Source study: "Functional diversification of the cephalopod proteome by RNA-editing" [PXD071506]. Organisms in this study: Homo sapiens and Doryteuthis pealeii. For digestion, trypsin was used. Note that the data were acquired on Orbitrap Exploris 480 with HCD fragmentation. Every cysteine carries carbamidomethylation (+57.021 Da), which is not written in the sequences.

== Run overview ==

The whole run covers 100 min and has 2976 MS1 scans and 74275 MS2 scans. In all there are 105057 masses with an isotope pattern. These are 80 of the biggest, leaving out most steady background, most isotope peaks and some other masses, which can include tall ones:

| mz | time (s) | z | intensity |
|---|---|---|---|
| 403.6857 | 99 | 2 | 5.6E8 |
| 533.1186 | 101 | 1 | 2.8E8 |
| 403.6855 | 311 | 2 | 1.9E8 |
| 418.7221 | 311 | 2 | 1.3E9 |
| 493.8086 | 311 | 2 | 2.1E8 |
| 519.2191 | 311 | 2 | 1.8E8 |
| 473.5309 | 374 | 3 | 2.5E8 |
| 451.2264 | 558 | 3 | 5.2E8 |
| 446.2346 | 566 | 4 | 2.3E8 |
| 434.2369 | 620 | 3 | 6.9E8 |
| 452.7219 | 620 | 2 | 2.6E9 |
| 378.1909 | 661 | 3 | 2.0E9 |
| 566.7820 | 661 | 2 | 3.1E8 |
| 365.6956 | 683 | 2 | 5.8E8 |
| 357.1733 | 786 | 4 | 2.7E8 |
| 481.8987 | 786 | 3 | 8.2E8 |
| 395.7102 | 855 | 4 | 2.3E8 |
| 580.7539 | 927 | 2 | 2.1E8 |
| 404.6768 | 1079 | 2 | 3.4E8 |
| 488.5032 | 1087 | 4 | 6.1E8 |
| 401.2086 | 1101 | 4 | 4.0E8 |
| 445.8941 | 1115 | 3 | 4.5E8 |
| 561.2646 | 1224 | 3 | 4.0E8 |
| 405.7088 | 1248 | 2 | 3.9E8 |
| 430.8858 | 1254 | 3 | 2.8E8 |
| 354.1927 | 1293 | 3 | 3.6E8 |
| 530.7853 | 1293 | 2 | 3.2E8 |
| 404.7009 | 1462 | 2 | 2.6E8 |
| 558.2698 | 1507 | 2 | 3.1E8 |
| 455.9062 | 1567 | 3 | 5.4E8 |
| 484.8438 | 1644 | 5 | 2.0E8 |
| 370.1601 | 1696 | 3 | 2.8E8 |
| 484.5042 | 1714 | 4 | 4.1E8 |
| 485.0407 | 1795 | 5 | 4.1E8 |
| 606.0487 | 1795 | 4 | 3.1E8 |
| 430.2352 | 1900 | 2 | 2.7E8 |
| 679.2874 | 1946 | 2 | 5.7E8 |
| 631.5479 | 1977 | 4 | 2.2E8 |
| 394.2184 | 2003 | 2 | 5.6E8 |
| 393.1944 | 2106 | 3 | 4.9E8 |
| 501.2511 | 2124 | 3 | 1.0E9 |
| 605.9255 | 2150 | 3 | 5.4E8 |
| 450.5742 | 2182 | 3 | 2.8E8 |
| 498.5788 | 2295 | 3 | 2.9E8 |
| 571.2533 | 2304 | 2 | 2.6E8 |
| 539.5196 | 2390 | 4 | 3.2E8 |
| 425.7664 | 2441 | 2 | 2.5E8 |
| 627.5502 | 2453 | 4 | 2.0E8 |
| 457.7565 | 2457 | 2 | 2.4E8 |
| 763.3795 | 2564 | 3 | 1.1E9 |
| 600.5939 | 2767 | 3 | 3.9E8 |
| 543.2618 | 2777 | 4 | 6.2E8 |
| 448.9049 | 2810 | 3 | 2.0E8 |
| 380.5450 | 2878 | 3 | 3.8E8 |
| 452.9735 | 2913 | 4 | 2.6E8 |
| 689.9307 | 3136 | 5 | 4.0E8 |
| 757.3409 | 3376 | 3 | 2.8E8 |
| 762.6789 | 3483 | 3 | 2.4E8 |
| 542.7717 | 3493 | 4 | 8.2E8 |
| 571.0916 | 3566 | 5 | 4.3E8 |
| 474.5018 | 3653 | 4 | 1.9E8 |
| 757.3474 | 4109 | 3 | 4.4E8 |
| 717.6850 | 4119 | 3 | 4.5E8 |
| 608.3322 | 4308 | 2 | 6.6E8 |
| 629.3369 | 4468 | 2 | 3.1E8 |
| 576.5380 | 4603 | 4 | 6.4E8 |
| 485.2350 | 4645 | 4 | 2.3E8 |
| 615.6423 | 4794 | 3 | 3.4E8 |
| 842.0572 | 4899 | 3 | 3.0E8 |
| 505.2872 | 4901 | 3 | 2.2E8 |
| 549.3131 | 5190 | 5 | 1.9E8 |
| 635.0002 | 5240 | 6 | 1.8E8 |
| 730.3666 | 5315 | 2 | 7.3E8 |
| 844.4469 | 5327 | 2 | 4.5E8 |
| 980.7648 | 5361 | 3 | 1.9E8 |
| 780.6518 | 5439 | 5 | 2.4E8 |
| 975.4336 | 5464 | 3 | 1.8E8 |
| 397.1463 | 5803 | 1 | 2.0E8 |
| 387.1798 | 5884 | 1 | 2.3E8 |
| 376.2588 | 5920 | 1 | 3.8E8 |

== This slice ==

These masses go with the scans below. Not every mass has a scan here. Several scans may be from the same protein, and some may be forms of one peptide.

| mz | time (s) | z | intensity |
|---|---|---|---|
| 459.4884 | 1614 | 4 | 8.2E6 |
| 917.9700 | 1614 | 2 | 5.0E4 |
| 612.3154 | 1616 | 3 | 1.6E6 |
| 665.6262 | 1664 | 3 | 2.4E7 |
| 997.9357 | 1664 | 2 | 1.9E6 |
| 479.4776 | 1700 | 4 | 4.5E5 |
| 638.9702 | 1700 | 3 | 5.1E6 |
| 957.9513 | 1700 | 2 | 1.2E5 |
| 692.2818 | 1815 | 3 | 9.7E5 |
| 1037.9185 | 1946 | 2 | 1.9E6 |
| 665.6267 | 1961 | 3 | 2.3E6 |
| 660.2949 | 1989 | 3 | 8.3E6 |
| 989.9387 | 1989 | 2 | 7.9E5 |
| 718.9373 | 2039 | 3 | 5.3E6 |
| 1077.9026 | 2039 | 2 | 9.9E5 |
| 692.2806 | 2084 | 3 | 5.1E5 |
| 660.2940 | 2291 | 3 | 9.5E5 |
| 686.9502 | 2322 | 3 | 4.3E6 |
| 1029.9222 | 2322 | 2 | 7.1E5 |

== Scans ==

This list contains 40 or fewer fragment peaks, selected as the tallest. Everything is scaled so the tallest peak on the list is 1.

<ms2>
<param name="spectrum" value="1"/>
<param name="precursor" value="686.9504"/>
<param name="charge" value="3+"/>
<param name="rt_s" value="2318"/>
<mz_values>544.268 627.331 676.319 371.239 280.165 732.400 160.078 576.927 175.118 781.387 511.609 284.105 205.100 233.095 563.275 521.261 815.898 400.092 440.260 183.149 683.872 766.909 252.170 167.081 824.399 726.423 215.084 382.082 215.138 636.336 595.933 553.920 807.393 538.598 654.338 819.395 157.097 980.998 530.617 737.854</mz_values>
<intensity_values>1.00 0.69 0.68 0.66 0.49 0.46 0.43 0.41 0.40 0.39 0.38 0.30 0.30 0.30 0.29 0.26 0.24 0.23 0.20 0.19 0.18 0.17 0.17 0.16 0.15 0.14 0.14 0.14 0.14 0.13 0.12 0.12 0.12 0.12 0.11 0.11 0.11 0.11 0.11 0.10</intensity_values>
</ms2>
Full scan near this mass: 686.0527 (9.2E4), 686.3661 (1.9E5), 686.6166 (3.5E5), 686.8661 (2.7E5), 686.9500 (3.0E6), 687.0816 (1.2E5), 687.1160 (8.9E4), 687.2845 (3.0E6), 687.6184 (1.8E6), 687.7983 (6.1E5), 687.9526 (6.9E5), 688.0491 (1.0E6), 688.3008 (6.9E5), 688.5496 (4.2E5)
Suggested sequence: MTS(ph)PIGS(ph)GSEKSAKS(ph)PVR, probability 55% / MTS(ph)PIGSGS(ph)EKSAKS(ph)PVR, probability 30% / none of these, probability 15%
Interpreted peaks under the best match:
m/z 175.118: y1+
m/z 205.100: a2+
m/z 215.084: b2-H2O+
m/z 233.095: b2+
m/z 371.239: y3+
m/z 382.082: b3-H2O+
m/z 400.092: b3+
m/z 440.260: y4-H3PO4+
m/z 553.920: y15+++
m/z 676.319: y13-H3PO4++
m/z 726.423: y7-H3PO4+
m/z 781.387: y15-H3PO4++
m/z 824.399: y7+

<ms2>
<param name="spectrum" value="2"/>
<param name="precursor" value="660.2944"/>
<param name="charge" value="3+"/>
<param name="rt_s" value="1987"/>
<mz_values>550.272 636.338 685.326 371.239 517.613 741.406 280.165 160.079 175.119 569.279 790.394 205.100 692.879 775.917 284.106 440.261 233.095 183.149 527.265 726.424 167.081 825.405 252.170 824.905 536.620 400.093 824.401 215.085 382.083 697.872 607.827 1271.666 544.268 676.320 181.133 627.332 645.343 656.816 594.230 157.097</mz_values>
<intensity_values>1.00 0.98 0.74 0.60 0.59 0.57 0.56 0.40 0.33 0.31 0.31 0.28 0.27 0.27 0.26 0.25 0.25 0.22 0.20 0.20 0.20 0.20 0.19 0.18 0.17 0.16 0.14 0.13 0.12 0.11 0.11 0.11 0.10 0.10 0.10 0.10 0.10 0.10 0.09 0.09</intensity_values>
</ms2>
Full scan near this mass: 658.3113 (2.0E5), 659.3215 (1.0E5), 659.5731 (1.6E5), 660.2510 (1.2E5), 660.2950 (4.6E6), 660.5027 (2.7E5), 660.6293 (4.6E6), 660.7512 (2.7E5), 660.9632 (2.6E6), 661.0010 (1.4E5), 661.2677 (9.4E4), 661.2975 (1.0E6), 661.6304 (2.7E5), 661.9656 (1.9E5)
Suggested sequence: MTS(ph)PIGSGSEKSAKS(ph)PVR, probability 98%
Interpreted peaks:
m/z 175.119: y1+
m/z 205.100: a2+
m/z 215.085: b2-H2O+
m/z 233.095: b2+
m/z 371.239: y3+
m/z 382.083: b3-H2O+
m/z 400.093: b3+
m/z 440.261: y4-H3PO4+
m/z 527.265: y15+++
m/z 569.279: b6-H3PO4+
m/z 607.827: y12-H3PO4++
m/z 636.338: y13-H3PO4++
m/z 656.816: y12++
m/z 676.320: y13-H2O++
m/z 685.326: y13++
m/z 692.879: y14-H3PO4++
m/z 726.424: y7-H3PO4+
m/z 741.406: y15-H3PO4++
m/z 790.394: y15++
m/z 824.401: y7+
m/z 824.905: y16-H3PO4++
m/z 825.405: y16-H3PO4++ M+1
m/z 1271.666: y13-H3PO4+

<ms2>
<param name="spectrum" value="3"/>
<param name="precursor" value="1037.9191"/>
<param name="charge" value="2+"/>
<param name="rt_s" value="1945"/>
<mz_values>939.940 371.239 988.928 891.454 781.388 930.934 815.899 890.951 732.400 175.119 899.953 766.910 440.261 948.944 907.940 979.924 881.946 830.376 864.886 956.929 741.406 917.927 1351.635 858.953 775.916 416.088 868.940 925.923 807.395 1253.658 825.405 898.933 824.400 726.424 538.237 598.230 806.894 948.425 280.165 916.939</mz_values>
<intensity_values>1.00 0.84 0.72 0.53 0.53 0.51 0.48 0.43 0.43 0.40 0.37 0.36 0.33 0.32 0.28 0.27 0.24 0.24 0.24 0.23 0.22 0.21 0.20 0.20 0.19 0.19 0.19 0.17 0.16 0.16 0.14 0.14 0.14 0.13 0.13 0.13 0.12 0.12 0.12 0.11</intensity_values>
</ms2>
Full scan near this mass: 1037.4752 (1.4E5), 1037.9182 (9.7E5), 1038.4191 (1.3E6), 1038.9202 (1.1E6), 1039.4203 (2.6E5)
Against scan 2, this peptide measures about 95.96 Da heavier. Shared peaks include scan 2's y1+, y3+ and y7+.
Suggested sequence: M(ox)TS(ph)PIGSGS(ph)EKSAKS(ph)PVR, probability 55% / M(ox)TS(ph)PIGS(ph)GSEKSAKS(ph)PVR, probability 30% / none of these, probability 15%
Interpreted peaks under the best match:
m/z 175.119: y1+
m/z 371.239: y3+
m/z 416.088: b3+
m/z 440.261: y4-H3PO4+
m/z 538.237: y4+
m/z 726.424: y7-H3PO4+
m/z 781.388: y15-H3PO4++
m/z 824.400: y7+
m/z 825.405: y7+ M+1
m/z 830.376: y15++
m/z 864.886: y16-H3PO4++
m/z 988.928: p-H3PO4++
m/z 1351.635: y13-H3PO4+

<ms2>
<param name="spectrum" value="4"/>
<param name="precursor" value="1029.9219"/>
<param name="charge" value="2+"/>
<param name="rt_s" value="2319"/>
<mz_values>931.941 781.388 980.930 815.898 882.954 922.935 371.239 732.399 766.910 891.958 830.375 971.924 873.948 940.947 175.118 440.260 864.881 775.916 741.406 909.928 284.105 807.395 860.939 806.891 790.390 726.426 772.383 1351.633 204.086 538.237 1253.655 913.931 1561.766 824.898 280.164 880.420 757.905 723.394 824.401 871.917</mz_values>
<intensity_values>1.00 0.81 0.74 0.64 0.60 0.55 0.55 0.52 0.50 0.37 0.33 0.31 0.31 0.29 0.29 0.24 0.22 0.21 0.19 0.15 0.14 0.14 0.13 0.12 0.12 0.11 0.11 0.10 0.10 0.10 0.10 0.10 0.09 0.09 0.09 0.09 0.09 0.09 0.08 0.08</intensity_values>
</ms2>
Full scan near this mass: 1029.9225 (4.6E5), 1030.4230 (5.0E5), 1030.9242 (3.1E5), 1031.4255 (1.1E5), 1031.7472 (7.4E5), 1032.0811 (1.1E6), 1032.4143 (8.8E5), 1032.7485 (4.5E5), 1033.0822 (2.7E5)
Relative to scan 2, this peptide measures about 79.97 Da heavier. Recurring here: scan 2's y1+, y3+ and y7+. Shifted by that mass, divided by the ion's charge: that scan's y15++ to 830.375.
Suggested sequence: MTS(ph)PIGSGS(ph)EKSAKS(ph)PVR, probability 50% / MTS(ph)PIGS(ph)GSEKSAKS(ph)PVR, probability 30% / none of these, probability 20%
Interpreted peaks under the best match:
m/z 175.118: y1+
m/z 371.239: y3+
m/z 440.260: y4-H3PO4+
m/z 538.237: y4+
m/z 726.426: y7-H3PO4+
m/z 781.388: y15-H3PO4++
m/z 824.401: y7+
m/z 830.375: y15++
m/z 864.881: y16-H3PO4++
m/z 980.930: p-H3PO4++
m/z 1351.633: y13-H3PO4+
m/z 1561.766: y15-H3PO4+

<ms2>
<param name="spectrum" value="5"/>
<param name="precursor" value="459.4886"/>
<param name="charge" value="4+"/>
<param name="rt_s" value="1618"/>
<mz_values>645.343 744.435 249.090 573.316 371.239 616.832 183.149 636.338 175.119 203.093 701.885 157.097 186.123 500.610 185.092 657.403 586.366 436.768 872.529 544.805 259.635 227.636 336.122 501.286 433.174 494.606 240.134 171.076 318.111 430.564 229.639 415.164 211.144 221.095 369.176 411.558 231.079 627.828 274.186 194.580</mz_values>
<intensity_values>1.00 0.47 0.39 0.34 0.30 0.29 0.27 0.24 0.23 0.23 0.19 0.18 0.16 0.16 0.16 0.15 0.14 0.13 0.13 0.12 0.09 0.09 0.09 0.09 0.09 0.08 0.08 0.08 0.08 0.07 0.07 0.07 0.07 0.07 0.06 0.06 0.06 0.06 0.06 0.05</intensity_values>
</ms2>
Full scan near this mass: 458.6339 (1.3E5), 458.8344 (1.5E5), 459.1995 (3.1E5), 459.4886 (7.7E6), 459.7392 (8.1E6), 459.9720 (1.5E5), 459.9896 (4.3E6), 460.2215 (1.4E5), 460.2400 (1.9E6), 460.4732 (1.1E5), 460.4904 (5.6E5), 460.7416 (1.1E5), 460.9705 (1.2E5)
Suggested sequence: M(ox)TSPIGSGSEKSAKSPVR, probability 99%
Interpreted peaks:
m/z 175.119: y1+
m/z 183.149: internal PI-CO
m/z 185.092: b2-CH4SO+
m/z 186.123: y3++
m/z 211.144: internal PI
m/z 221.095: a2+
m/z 229.639: y4++
m/z 231.079: b2-H2O+
m/z 249.090: b2+
m/z 274.186: y2+
m/z 318.111: b3-H2O+
m/z 336.122: b3+
m/z 369.176: b4-CH4SO+
m/z 371.239: y3+
m/z 411.558: y12+++
m/z 415.164: b4-H2O+
m/z 430.564: y13+++
m/z 433.174: b4+
m/z 436.768: y8++
m/z 500.610: y15+++
m/z 501.286: y9++
m/z 544.805: y10++
m/z 573.316: y11++
m/z 586.366: y5+
m/z 616.832: y12++
m/z 636.338: y13-H2O++
m/z 645.343: y13++
m/z 657.403: y6+
m/z 701.885: y14++
m/z 744.435: y7+
m/z 872.529: y8+

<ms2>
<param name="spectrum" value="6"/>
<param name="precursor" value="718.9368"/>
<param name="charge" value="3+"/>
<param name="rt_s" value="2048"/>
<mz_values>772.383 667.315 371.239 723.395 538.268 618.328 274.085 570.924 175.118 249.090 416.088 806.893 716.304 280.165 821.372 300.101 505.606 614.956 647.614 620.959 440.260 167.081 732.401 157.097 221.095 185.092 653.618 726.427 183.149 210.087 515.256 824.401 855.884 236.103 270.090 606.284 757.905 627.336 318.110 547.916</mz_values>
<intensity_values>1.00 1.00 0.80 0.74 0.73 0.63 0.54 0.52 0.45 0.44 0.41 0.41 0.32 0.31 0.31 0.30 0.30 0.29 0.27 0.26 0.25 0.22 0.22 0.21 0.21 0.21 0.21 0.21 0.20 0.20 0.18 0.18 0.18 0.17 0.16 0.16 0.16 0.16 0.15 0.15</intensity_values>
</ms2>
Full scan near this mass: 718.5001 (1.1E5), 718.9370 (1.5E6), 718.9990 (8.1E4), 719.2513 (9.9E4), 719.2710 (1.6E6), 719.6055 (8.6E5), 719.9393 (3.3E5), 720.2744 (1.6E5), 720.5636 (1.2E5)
Relative to scan 2, the neutral mass is about 175.93 Da heavier. Recurring here: that scan's y1+, y3+ and y7+.
Suggested sequence: M(ox)TS(ph)PIGS(ph)GS(ph)EKSAKS(ph)PVR, probability 85% / none of these, probability 15%
Interpreted peaks:
m/z 175.118: y1+
m/z 185.092: b2-CH4SO+
m/z 221.095: a2+
m/z 249.090: b2+
m/z 318.110: b3-H3PO4+
m/z 371.239: y3+
m/z 416.088: b3+
m/z 440.260: y4-H3PO4+
m/z 716.304: y13-H3PO4++
m/z 726.427: y7-H3PO4+
m/z 821.372: y15-H3PO4++
m/z 824.401: y7+

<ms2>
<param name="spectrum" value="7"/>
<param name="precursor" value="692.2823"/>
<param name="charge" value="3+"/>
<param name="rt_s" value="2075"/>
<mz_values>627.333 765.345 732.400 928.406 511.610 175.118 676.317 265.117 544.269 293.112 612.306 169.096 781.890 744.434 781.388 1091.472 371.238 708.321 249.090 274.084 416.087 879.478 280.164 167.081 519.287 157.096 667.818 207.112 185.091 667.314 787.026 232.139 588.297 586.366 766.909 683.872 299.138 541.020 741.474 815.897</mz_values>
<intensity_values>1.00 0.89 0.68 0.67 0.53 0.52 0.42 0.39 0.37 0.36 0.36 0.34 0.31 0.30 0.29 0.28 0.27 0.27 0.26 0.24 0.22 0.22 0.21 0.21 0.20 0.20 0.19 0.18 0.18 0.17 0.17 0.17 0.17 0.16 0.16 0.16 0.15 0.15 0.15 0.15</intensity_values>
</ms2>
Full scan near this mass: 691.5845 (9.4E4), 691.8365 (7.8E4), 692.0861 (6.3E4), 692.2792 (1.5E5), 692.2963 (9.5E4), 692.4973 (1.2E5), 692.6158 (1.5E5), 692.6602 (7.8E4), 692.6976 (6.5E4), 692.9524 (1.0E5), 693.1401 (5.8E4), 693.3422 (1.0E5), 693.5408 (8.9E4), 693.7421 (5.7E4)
Relative to scan 6, this peptide measures about 79.96 Da lighter. Recurring here: that scan's b2+, b3+, y1+ and y3+. Shifted by that mass: that scan's y7+ to 744.434.
Suggested sequence: M(ox)TS(ph)PIGS(ph)GS(ph)EKSAKSPVR, probability 75% / M(ox)TS(ph)PIGS(ph)GSEKS(ph)AKSPVR, probability 5% / none of these, probability 20%
Interpreted peaks under the best match:
m/z 175.118: y1+
m/z 185.091: b2-CH4SO+
m/z 249.090: b2+
m/z 371.238: y3+
m/z 416.087: b3+
m/z 586.366: y5+
m/z 676.317: y13-H3PO4++
m/z 744.434: y7+
m/z 781.388: y15-H3PO4++
m/z 781.890: y15-H3PO4++ M+1

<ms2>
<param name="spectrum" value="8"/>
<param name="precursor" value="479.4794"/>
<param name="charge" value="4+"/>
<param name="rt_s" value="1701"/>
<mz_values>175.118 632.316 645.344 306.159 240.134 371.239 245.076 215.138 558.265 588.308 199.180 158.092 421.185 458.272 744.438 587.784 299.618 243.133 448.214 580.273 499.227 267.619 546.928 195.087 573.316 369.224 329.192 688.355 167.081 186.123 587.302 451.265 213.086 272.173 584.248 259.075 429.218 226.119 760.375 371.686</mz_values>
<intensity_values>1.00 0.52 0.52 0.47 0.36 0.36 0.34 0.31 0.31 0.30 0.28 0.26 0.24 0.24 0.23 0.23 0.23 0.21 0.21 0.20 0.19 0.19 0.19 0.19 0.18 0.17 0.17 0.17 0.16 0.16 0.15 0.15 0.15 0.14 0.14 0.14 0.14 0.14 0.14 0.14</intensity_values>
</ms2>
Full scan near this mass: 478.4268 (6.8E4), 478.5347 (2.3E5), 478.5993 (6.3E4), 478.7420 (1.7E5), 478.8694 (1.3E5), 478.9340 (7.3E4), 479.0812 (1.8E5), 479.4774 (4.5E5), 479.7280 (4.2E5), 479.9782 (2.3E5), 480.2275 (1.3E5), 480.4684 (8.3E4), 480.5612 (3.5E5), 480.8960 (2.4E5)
Against scan 5, this peptide measures about 79.96 Da heavier. The peaks in common include scan 5's y1+, y3+, y3++, y7+, y11++ and y13++.
Suggested sequence: M(ox)TS(ph)PIGSGSEKSAKSPVR, probability 75% / M(ox)T(ph)SPIGSGSEKSAKSPVR, probability 15%
Interpreted peaks under the best match:
m/z 158.092: y1-NH3+
m/z 175.118: y1+
m/z 186.123: y3++
m/z 371.239: y3+
m/z 458.272: y4+
m/z 573.316: y11++
m/z 645.344: y13++
m/z 744.438: y7+

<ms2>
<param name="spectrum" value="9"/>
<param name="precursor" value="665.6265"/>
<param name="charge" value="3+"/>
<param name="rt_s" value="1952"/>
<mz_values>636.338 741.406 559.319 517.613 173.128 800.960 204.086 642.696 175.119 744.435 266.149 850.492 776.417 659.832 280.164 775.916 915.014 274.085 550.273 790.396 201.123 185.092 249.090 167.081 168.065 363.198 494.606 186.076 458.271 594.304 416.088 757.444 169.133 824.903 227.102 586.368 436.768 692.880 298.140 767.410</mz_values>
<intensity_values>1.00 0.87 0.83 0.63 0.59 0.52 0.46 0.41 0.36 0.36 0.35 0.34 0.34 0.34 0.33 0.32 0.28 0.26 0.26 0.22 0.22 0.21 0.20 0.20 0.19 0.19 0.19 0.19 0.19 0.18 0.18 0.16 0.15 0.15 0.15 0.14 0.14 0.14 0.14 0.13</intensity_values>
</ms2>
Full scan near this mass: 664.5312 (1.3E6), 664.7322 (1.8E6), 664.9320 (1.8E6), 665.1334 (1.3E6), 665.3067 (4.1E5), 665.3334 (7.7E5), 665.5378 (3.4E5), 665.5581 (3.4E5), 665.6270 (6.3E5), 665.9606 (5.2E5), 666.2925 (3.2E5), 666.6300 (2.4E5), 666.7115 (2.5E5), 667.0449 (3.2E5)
Relative to scan 6, the neutral mass is about 159.93 Da lighter. The peaks in common include that scan's b2+, b3+ and y1+.
Suggested sequence: M(ox)TS(ph)PIGS(ph)GSEKSAKSPVR, probability 65% / M(ox)TS(ph)PIGSGS(ph)EKSAKSPVR, probability 35%
Interpreted peaks under the best match:
m/z 175.119: y1+
m/z 185.092: b2-CH4SO+
m/z 249.090: b2+
m/z 416.088: b3+
m/z 436.768: y8++
m/z 458.271: y4+
m/z 586.368: y5+
m/z 636.338: y13-H3PO4++
m/z 692.880: y14-H3PO4++
m/z 741.406: y15-H3PO4++
m/z 744.435: y7+
m/z 790.396: y15++
m/z 824.903: y16-H3PO4++

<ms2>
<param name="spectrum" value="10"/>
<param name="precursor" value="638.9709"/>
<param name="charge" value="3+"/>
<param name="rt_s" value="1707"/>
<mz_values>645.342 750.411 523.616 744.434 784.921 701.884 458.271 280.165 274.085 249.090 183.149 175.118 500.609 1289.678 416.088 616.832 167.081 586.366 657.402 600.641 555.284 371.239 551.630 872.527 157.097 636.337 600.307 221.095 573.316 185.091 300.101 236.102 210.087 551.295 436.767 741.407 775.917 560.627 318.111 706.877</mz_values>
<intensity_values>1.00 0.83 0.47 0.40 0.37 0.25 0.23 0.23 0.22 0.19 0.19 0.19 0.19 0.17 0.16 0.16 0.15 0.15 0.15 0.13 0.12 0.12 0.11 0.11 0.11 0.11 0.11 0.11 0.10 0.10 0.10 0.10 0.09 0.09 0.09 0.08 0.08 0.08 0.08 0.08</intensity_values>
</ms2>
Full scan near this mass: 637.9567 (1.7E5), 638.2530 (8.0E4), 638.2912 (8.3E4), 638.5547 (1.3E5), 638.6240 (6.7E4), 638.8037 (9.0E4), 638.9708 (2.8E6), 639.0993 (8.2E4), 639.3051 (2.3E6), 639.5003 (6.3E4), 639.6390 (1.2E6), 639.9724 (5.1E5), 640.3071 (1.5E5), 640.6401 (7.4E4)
Relative to scan 6, this peptide measures about 239.90 Da lighter. Recurring here: scan 6's b2+, b3+, y1+ and y3+.
Suggested sequence: M(ox)TS(ph)PIGSGSEKSAKSPVR, probability 99%
Interpreted peaks:
m/z 175.118: y1+
m/z 185.091: b2-CH4SO+
m/z 221.095: a2+
m/z 249.090: b2+
m/z 318.111: b3-H3PO4+
m/z 371.239: y3+
m/z 416.088: b3+
m/z 436.767: y8++
m/z 458.271: y4+
m/z 500.609: y15+++
m/z 573.316: y11++
m/z 586.366: y5+
m/z 616.832: y12++
m/z 636.337: y13-H2O++
m/z 645.342: y13++
m/z 657.402: y6+
m/z 701.884: y14++
m/z 741.407: y15-H2O++
m/z 744.434: y7+
m/z 750.411: y15++
m/z 784.921: y16-H3PO4++
m/z 872.527: y8+
m/z 1289.678: y13+

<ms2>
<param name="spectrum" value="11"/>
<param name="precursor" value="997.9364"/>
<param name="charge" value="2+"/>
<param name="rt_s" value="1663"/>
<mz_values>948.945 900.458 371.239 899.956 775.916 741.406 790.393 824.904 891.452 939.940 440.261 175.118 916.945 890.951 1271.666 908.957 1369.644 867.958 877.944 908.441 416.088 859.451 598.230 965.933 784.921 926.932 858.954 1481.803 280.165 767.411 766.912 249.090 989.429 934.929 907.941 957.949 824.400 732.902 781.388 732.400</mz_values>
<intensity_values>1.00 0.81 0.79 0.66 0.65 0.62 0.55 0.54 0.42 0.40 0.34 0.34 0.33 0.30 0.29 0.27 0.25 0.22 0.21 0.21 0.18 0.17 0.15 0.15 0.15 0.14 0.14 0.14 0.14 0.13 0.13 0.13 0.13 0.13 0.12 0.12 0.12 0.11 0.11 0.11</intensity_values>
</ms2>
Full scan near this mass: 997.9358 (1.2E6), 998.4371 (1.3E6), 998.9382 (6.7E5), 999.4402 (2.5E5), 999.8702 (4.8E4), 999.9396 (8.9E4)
Relative to scan 10, the neutral mass is about 79.97 Da heavier. Recurring here: that scan's b2+, b3+, y1+ and y3+. Shifted by that mass, divided by the ion's charge: scan 10's y7+ to 824.400, y13+ to 1369.644, y15++ to 790.393.
Suggested sequence: M(ox)TS(ph)PIGSGSEKSAKS(ph)PVR, probability 90%
Interpreted peaks:
m/z 175.118: y1+
m/z 249.090: b2+
m/z 371.239: y3+
m/z 416.088: b3+
m/z 440.261: y4-H3PO4+
m/z 741.406: y15-H3PO4++
m/z 781.388: y15-H2O++
m/z 790.393: y15++
m/z 824.400: y7+
m/z 824.904: y16-H3PO4++
m/z 948.945: p-H3PO4++
m/z 965.933: p-CH4SO++
m/z 989.429: p-NH3++
m/z 1271.666: y13-H3PO4+
m/z 1369.644: y13+
m/z 1481.803: y15-H3PO4+

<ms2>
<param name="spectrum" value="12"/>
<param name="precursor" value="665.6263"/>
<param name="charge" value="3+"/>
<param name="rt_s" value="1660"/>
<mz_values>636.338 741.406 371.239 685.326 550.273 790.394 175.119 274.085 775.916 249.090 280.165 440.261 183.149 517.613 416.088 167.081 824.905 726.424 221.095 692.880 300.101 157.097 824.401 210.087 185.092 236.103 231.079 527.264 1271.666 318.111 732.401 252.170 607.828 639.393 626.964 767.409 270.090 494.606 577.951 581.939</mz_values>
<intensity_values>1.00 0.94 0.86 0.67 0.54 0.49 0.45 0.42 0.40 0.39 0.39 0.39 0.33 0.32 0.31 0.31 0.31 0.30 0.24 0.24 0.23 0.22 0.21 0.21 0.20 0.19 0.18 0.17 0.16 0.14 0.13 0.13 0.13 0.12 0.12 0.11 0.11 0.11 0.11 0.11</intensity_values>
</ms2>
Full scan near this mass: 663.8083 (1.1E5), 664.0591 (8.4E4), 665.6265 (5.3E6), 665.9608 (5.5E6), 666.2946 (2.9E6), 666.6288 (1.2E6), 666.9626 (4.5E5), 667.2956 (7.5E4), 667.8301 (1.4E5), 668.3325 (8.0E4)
Same neutral mass as scan 11, at another charge and at about the same time. The peaks in common include that scan's b2+, b3+, y1+, y3+, y7+ and y15++.
Suggested sequence: M(ox)TS(ph)PIGSGSEKSAKS(ph)PVR, probability 99%
Interpreted peaks:
m/z 175.119: y1+
m/z 185.092: b2-CH4SO+
m/z 221.095: a2+
m/z 231.079: b2-H2O+
m/z 249.090: b2+
m/z 318.111: b3-H3PO4+
m/z 371.239: y3+
m/z 416.088: b3+
m/z 440.261: y4-H3PO4+
m/z 527.264: y15+++
m/z 607.828: y12-H3PO4++
m/z 636.338: y13-H3PO4++
m/z 639.393: y6-H3PO4+
m/z 685.326: y13++
m/z 692.880: y14-H3PO4++
m/z 726.424: y7-H3PO4+
m/z 741.406: y15-H3PO4++
m/z 790.394: y15++
m/z 824.401: y7+
m/z 824.905: y16-H3PO4++
m/z 1271.666: y13-H3PO4+

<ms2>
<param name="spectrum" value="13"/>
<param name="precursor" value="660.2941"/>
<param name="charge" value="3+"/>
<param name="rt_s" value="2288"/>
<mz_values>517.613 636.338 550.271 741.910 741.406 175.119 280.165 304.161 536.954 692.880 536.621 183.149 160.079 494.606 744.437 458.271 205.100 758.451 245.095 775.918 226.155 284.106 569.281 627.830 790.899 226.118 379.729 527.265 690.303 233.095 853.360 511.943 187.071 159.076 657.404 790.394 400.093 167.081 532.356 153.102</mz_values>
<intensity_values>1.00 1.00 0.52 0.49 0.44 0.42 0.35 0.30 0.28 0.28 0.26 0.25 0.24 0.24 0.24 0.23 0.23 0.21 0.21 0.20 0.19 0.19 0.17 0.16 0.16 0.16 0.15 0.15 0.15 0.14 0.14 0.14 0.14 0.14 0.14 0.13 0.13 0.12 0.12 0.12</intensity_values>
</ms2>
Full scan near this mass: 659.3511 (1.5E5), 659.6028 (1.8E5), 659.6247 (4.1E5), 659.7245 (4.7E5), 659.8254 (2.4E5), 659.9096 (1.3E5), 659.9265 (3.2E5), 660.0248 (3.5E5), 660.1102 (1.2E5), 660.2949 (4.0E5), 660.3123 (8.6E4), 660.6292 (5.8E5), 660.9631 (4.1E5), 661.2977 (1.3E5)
Same precursor as scan 2, but 5 min later. A modification may sit on another residue here, which would move the fragments between the two sites. The peaks in common include that scan's b2+, b3+, y1+, y15++ and y15+++.
Suggested sequence: MTS(ph)PIGS(ph)GSEKSAKSPVR, probability 55% / MTS(ph)PIGSGS(ph)EKSAKSPVR, probability 40%
Interpreted peaks under the best match:
m/z 175.119: y1+
m/z 205.100: a2+
m/z 233.095: b2+
m/z 400.093: b3+
m/z 458.271: y4+
m/z 527.265: y15+++
m/z 636.338: y13-H3PO4++
m/z 657.404: y6+
m/z 692.880: y14-H3PO4++
m/z 741.406: y15-H3PO4++
m/z 741.910: y15-H3PO4++ M+1
m/z 744.437: y7+
m/z 790.394: y15++
m/z 790.899: y15++ M+1

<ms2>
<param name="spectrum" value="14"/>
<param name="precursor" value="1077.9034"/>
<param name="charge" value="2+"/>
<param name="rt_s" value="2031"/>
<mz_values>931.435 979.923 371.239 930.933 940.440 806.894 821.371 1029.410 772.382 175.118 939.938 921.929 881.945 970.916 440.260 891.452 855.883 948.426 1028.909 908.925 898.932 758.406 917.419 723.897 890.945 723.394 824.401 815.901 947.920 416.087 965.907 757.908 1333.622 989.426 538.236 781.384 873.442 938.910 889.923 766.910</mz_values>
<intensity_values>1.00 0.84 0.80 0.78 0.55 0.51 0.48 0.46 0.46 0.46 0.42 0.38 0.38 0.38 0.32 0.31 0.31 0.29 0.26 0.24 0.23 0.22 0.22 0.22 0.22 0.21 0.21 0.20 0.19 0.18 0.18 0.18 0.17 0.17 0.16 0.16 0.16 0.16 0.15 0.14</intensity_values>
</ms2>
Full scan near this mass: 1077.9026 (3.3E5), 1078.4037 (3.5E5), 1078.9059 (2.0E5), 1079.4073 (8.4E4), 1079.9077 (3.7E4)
Suggested sequence: M(ox)TS(ph)PIGS(ph)GS(ph)EKSAKS(ph)PVR, probability 35% / M(ox)T(ph)SPIGS(ph)GS(ph)EKSAKS(ph)PVR, probability 10% / M(ox)TS(ph)PIGSGS(ph)EKS(ph)AKS(ph)PVR, probability 10% / M(ox)T(ph)S(ph)PIGSGS(ph)EKSAKS(ph)PVR, probability 10% / none of these, probability 35%
Interpreted peaks under the best match:
m/z 175.118: y1+
m/z 371.239: y3+
m/z 416.087: b3+
m/z 440.260: y4-H3PO4+
m/z 538.236: y4+
m/z 821.371: y15-H3PO4++
m/z 824.401: y7+
m/z 1028.909: p-H3PO4++
m/z 1029.410: p-H3PO4++ M+1

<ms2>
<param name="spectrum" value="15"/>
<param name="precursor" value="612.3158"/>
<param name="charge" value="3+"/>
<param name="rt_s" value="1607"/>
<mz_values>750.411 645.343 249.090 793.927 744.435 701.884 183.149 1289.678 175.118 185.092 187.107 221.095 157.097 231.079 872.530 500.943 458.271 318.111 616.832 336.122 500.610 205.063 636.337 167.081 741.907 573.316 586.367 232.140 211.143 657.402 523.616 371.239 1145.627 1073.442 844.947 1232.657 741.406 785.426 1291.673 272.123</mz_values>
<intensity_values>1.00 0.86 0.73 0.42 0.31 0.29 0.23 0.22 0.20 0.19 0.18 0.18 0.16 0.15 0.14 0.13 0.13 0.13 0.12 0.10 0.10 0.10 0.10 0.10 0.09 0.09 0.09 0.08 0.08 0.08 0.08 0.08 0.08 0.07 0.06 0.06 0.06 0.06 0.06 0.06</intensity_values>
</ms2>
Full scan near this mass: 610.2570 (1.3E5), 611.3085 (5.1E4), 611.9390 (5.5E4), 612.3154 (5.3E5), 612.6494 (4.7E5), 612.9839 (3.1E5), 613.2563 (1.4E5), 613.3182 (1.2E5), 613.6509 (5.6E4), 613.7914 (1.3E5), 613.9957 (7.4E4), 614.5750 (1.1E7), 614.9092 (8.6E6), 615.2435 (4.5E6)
The same neutral mass as scan 5, at another charge and at about the same time. Shared peaks include scan 5's y6+, y7+, y8+, y11++, y12++, y13++, y14++ and y15+++.
Suggested sequence: M(ox)TSPIGSGSEKSAKSPVR, probability 99%
Interpreted peaks:
m/z 175.118: y1+
m/z 183.149: internal PI-CO
m/z 185.092: b2-CH4SO+
m/z 211.143: internal PI
m/z 221.095: a2+
m/z 231.079: b2-H2O+
m/z 249.090: b2+
m/z 272.123: b3-CH4SO+
m/z 318.111: b3-H2O+
m/z 336.122: b3+
m/z 371.239: y3+
m/z 458.271: y4+
m/z 500.610: y15+++
m/z 500.943: y15+++ M+1
m/z 573.316: y11++
m/z 586.367: y5+
m/z 616.832: y12++
m/z 636.337: y13-H2O++
m/z 645.343: y13++
m/z 657.402: y6+
m/z 701.884: y14++
m/z 741.406: y15-H2O++
m/z 741.907: y15-H2O++ M+1
m/z 744.435: y7+
m/z 750.411: y15++
m/z 793.927: y16++
m/z 872.530: y8+
m/z 1145.627: y11+
m/z 1232.657: y12+
m/z 1289.678: y13+

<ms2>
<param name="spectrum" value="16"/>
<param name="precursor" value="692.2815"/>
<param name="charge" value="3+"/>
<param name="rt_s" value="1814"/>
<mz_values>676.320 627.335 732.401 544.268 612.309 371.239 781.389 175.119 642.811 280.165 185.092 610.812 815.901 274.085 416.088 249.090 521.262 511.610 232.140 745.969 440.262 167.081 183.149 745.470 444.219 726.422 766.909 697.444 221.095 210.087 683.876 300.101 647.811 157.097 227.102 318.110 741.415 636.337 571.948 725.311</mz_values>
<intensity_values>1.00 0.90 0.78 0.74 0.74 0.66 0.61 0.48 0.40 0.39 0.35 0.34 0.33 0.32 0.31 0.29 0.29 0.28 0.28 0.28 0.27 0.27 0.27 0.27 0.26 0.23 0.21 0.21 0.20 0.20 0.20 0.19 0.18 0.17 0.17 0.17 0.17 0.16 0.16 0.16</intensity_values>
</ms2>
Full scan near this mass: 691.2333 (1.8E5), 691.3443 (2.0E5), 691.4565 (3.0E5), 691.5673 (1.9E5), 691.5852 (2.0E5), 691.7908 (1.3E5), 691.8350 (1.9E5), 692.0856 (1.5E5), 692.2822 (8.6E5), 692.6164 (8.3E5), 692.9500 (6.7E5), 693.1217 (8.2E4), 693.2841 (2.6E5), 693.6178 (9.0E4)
Relative to scan 11, the neutral mass is about 79.96 Da heavier. Recurring here: scan 11's b2+, b3+, y1+ and y3+.
Suggested sequence: M(ox)TS(ph)PIGS(ph)GSEKSAKS(ph)PVR, probability 55% / M(ox)TS(ph)PIGSGS(ph)EKSAKS(ph)PVR, probability 30% / none of these, probability 15%
Interpreted peaks under the best match:
m/z 175.119: y1+
m/z 185.092: b2-CH4SO+
m/z 221.095: a2+
m/z 249.090: b2+
m/z 318.110: b3-H3PO4+
m/z 371.239: y3+
m/z 416.088: b3+
m/z 440.262: y4-H3PO4+
m/z 647.811: y12-H3PO4++
m/z 676.320: y13-H3PO4++
m/z 725.311: y13++
m/z 726.422: y7-H3PO4+
m/z 781.389: y15-H3PO4++

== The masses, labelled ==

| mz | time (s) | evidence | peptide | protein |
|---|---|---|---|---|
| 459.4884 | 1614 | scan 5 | M(ox)TSPIGSGSEKSAKSPVR | NF220 |
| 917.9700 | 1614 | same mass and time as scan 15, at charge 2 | M(ox)TSPIGSGSEKSAKSPVR | NF220 |
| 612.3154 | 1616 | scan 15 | M(ox)TSPIGSGSEKSAKSPVR | NF220 |
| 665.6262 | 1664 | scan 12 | M(ox)TS(ph)PIGSGSEKSAKS(ph)PVR | NF220 |
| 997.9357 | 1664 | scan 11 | M(ox)TS(ph)PIGSGSEKSAKS(ph)PVR | NF220 |
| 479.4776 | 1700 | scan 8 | M(ox)TS(ph)PIGSGSEKSAKSPVR (site uncertain) | NF220 |
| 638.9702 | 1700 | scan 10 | M(ox)TS(ph)PIGSGSEKSAKSPVR | NF220 |
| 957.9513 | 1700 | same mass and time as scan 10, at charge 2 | M(ox)TS(ph)PIGSGSEKSAKSPVR | NF220 |
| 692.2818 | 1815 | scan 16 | M(ox)TS(ph)PIGS(ph)GSEKSAKS(ph)PVR (site uncertain) | NF220 |
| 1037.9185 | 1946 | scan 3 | M(ox)TS(ph)PIGSGS(ph)EKSAKS(ph)PVR (site uncertain) | NF220 |
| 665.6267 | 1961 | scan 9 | M(ox)TS(ph)PIGS(ph)GSEKSAKSPVR (site uncertain) | NF220 |
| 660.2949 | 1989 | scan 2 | MTS(ph)PIGSGSEKSAKS(ph)PVR | NF220 |
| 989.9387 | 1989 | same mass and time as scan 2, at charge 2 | MTS(ph)PIGSGSEKSAKS(ph)PVR | NF220 |
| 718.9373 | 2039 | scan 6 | M(ox)TS(ph)PIGS(ph)GS(ph)EKSAKS(ph)PVR | NF220 |
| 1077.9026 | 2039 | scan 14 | M(ox)TS(ph)PIGS(ph)GS(ph)EKSAKS(ph)PVR (only a guess) | NF220, if the peptide is right |
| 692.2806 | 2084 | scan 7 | M(ox)TS(ph)PIGS(ph)GS(ph)EKSAKSPVR (uncertain) | NF220, if the peptide is right |
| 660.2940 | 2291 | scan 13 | MTS(ph)PIGS(ph)GSEKSAKSPVR (site uncertain) | NF220 |
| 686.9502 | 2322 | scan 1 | MTS(ph)PIGS(ph)GSEKSAKS(ph)PVR (site uncertain) | NF220 |
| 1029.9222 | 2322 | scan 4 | MTS(ph)PIGSGS(ph)EKSAKS(ph)PVR (site uncertain) | NF220 |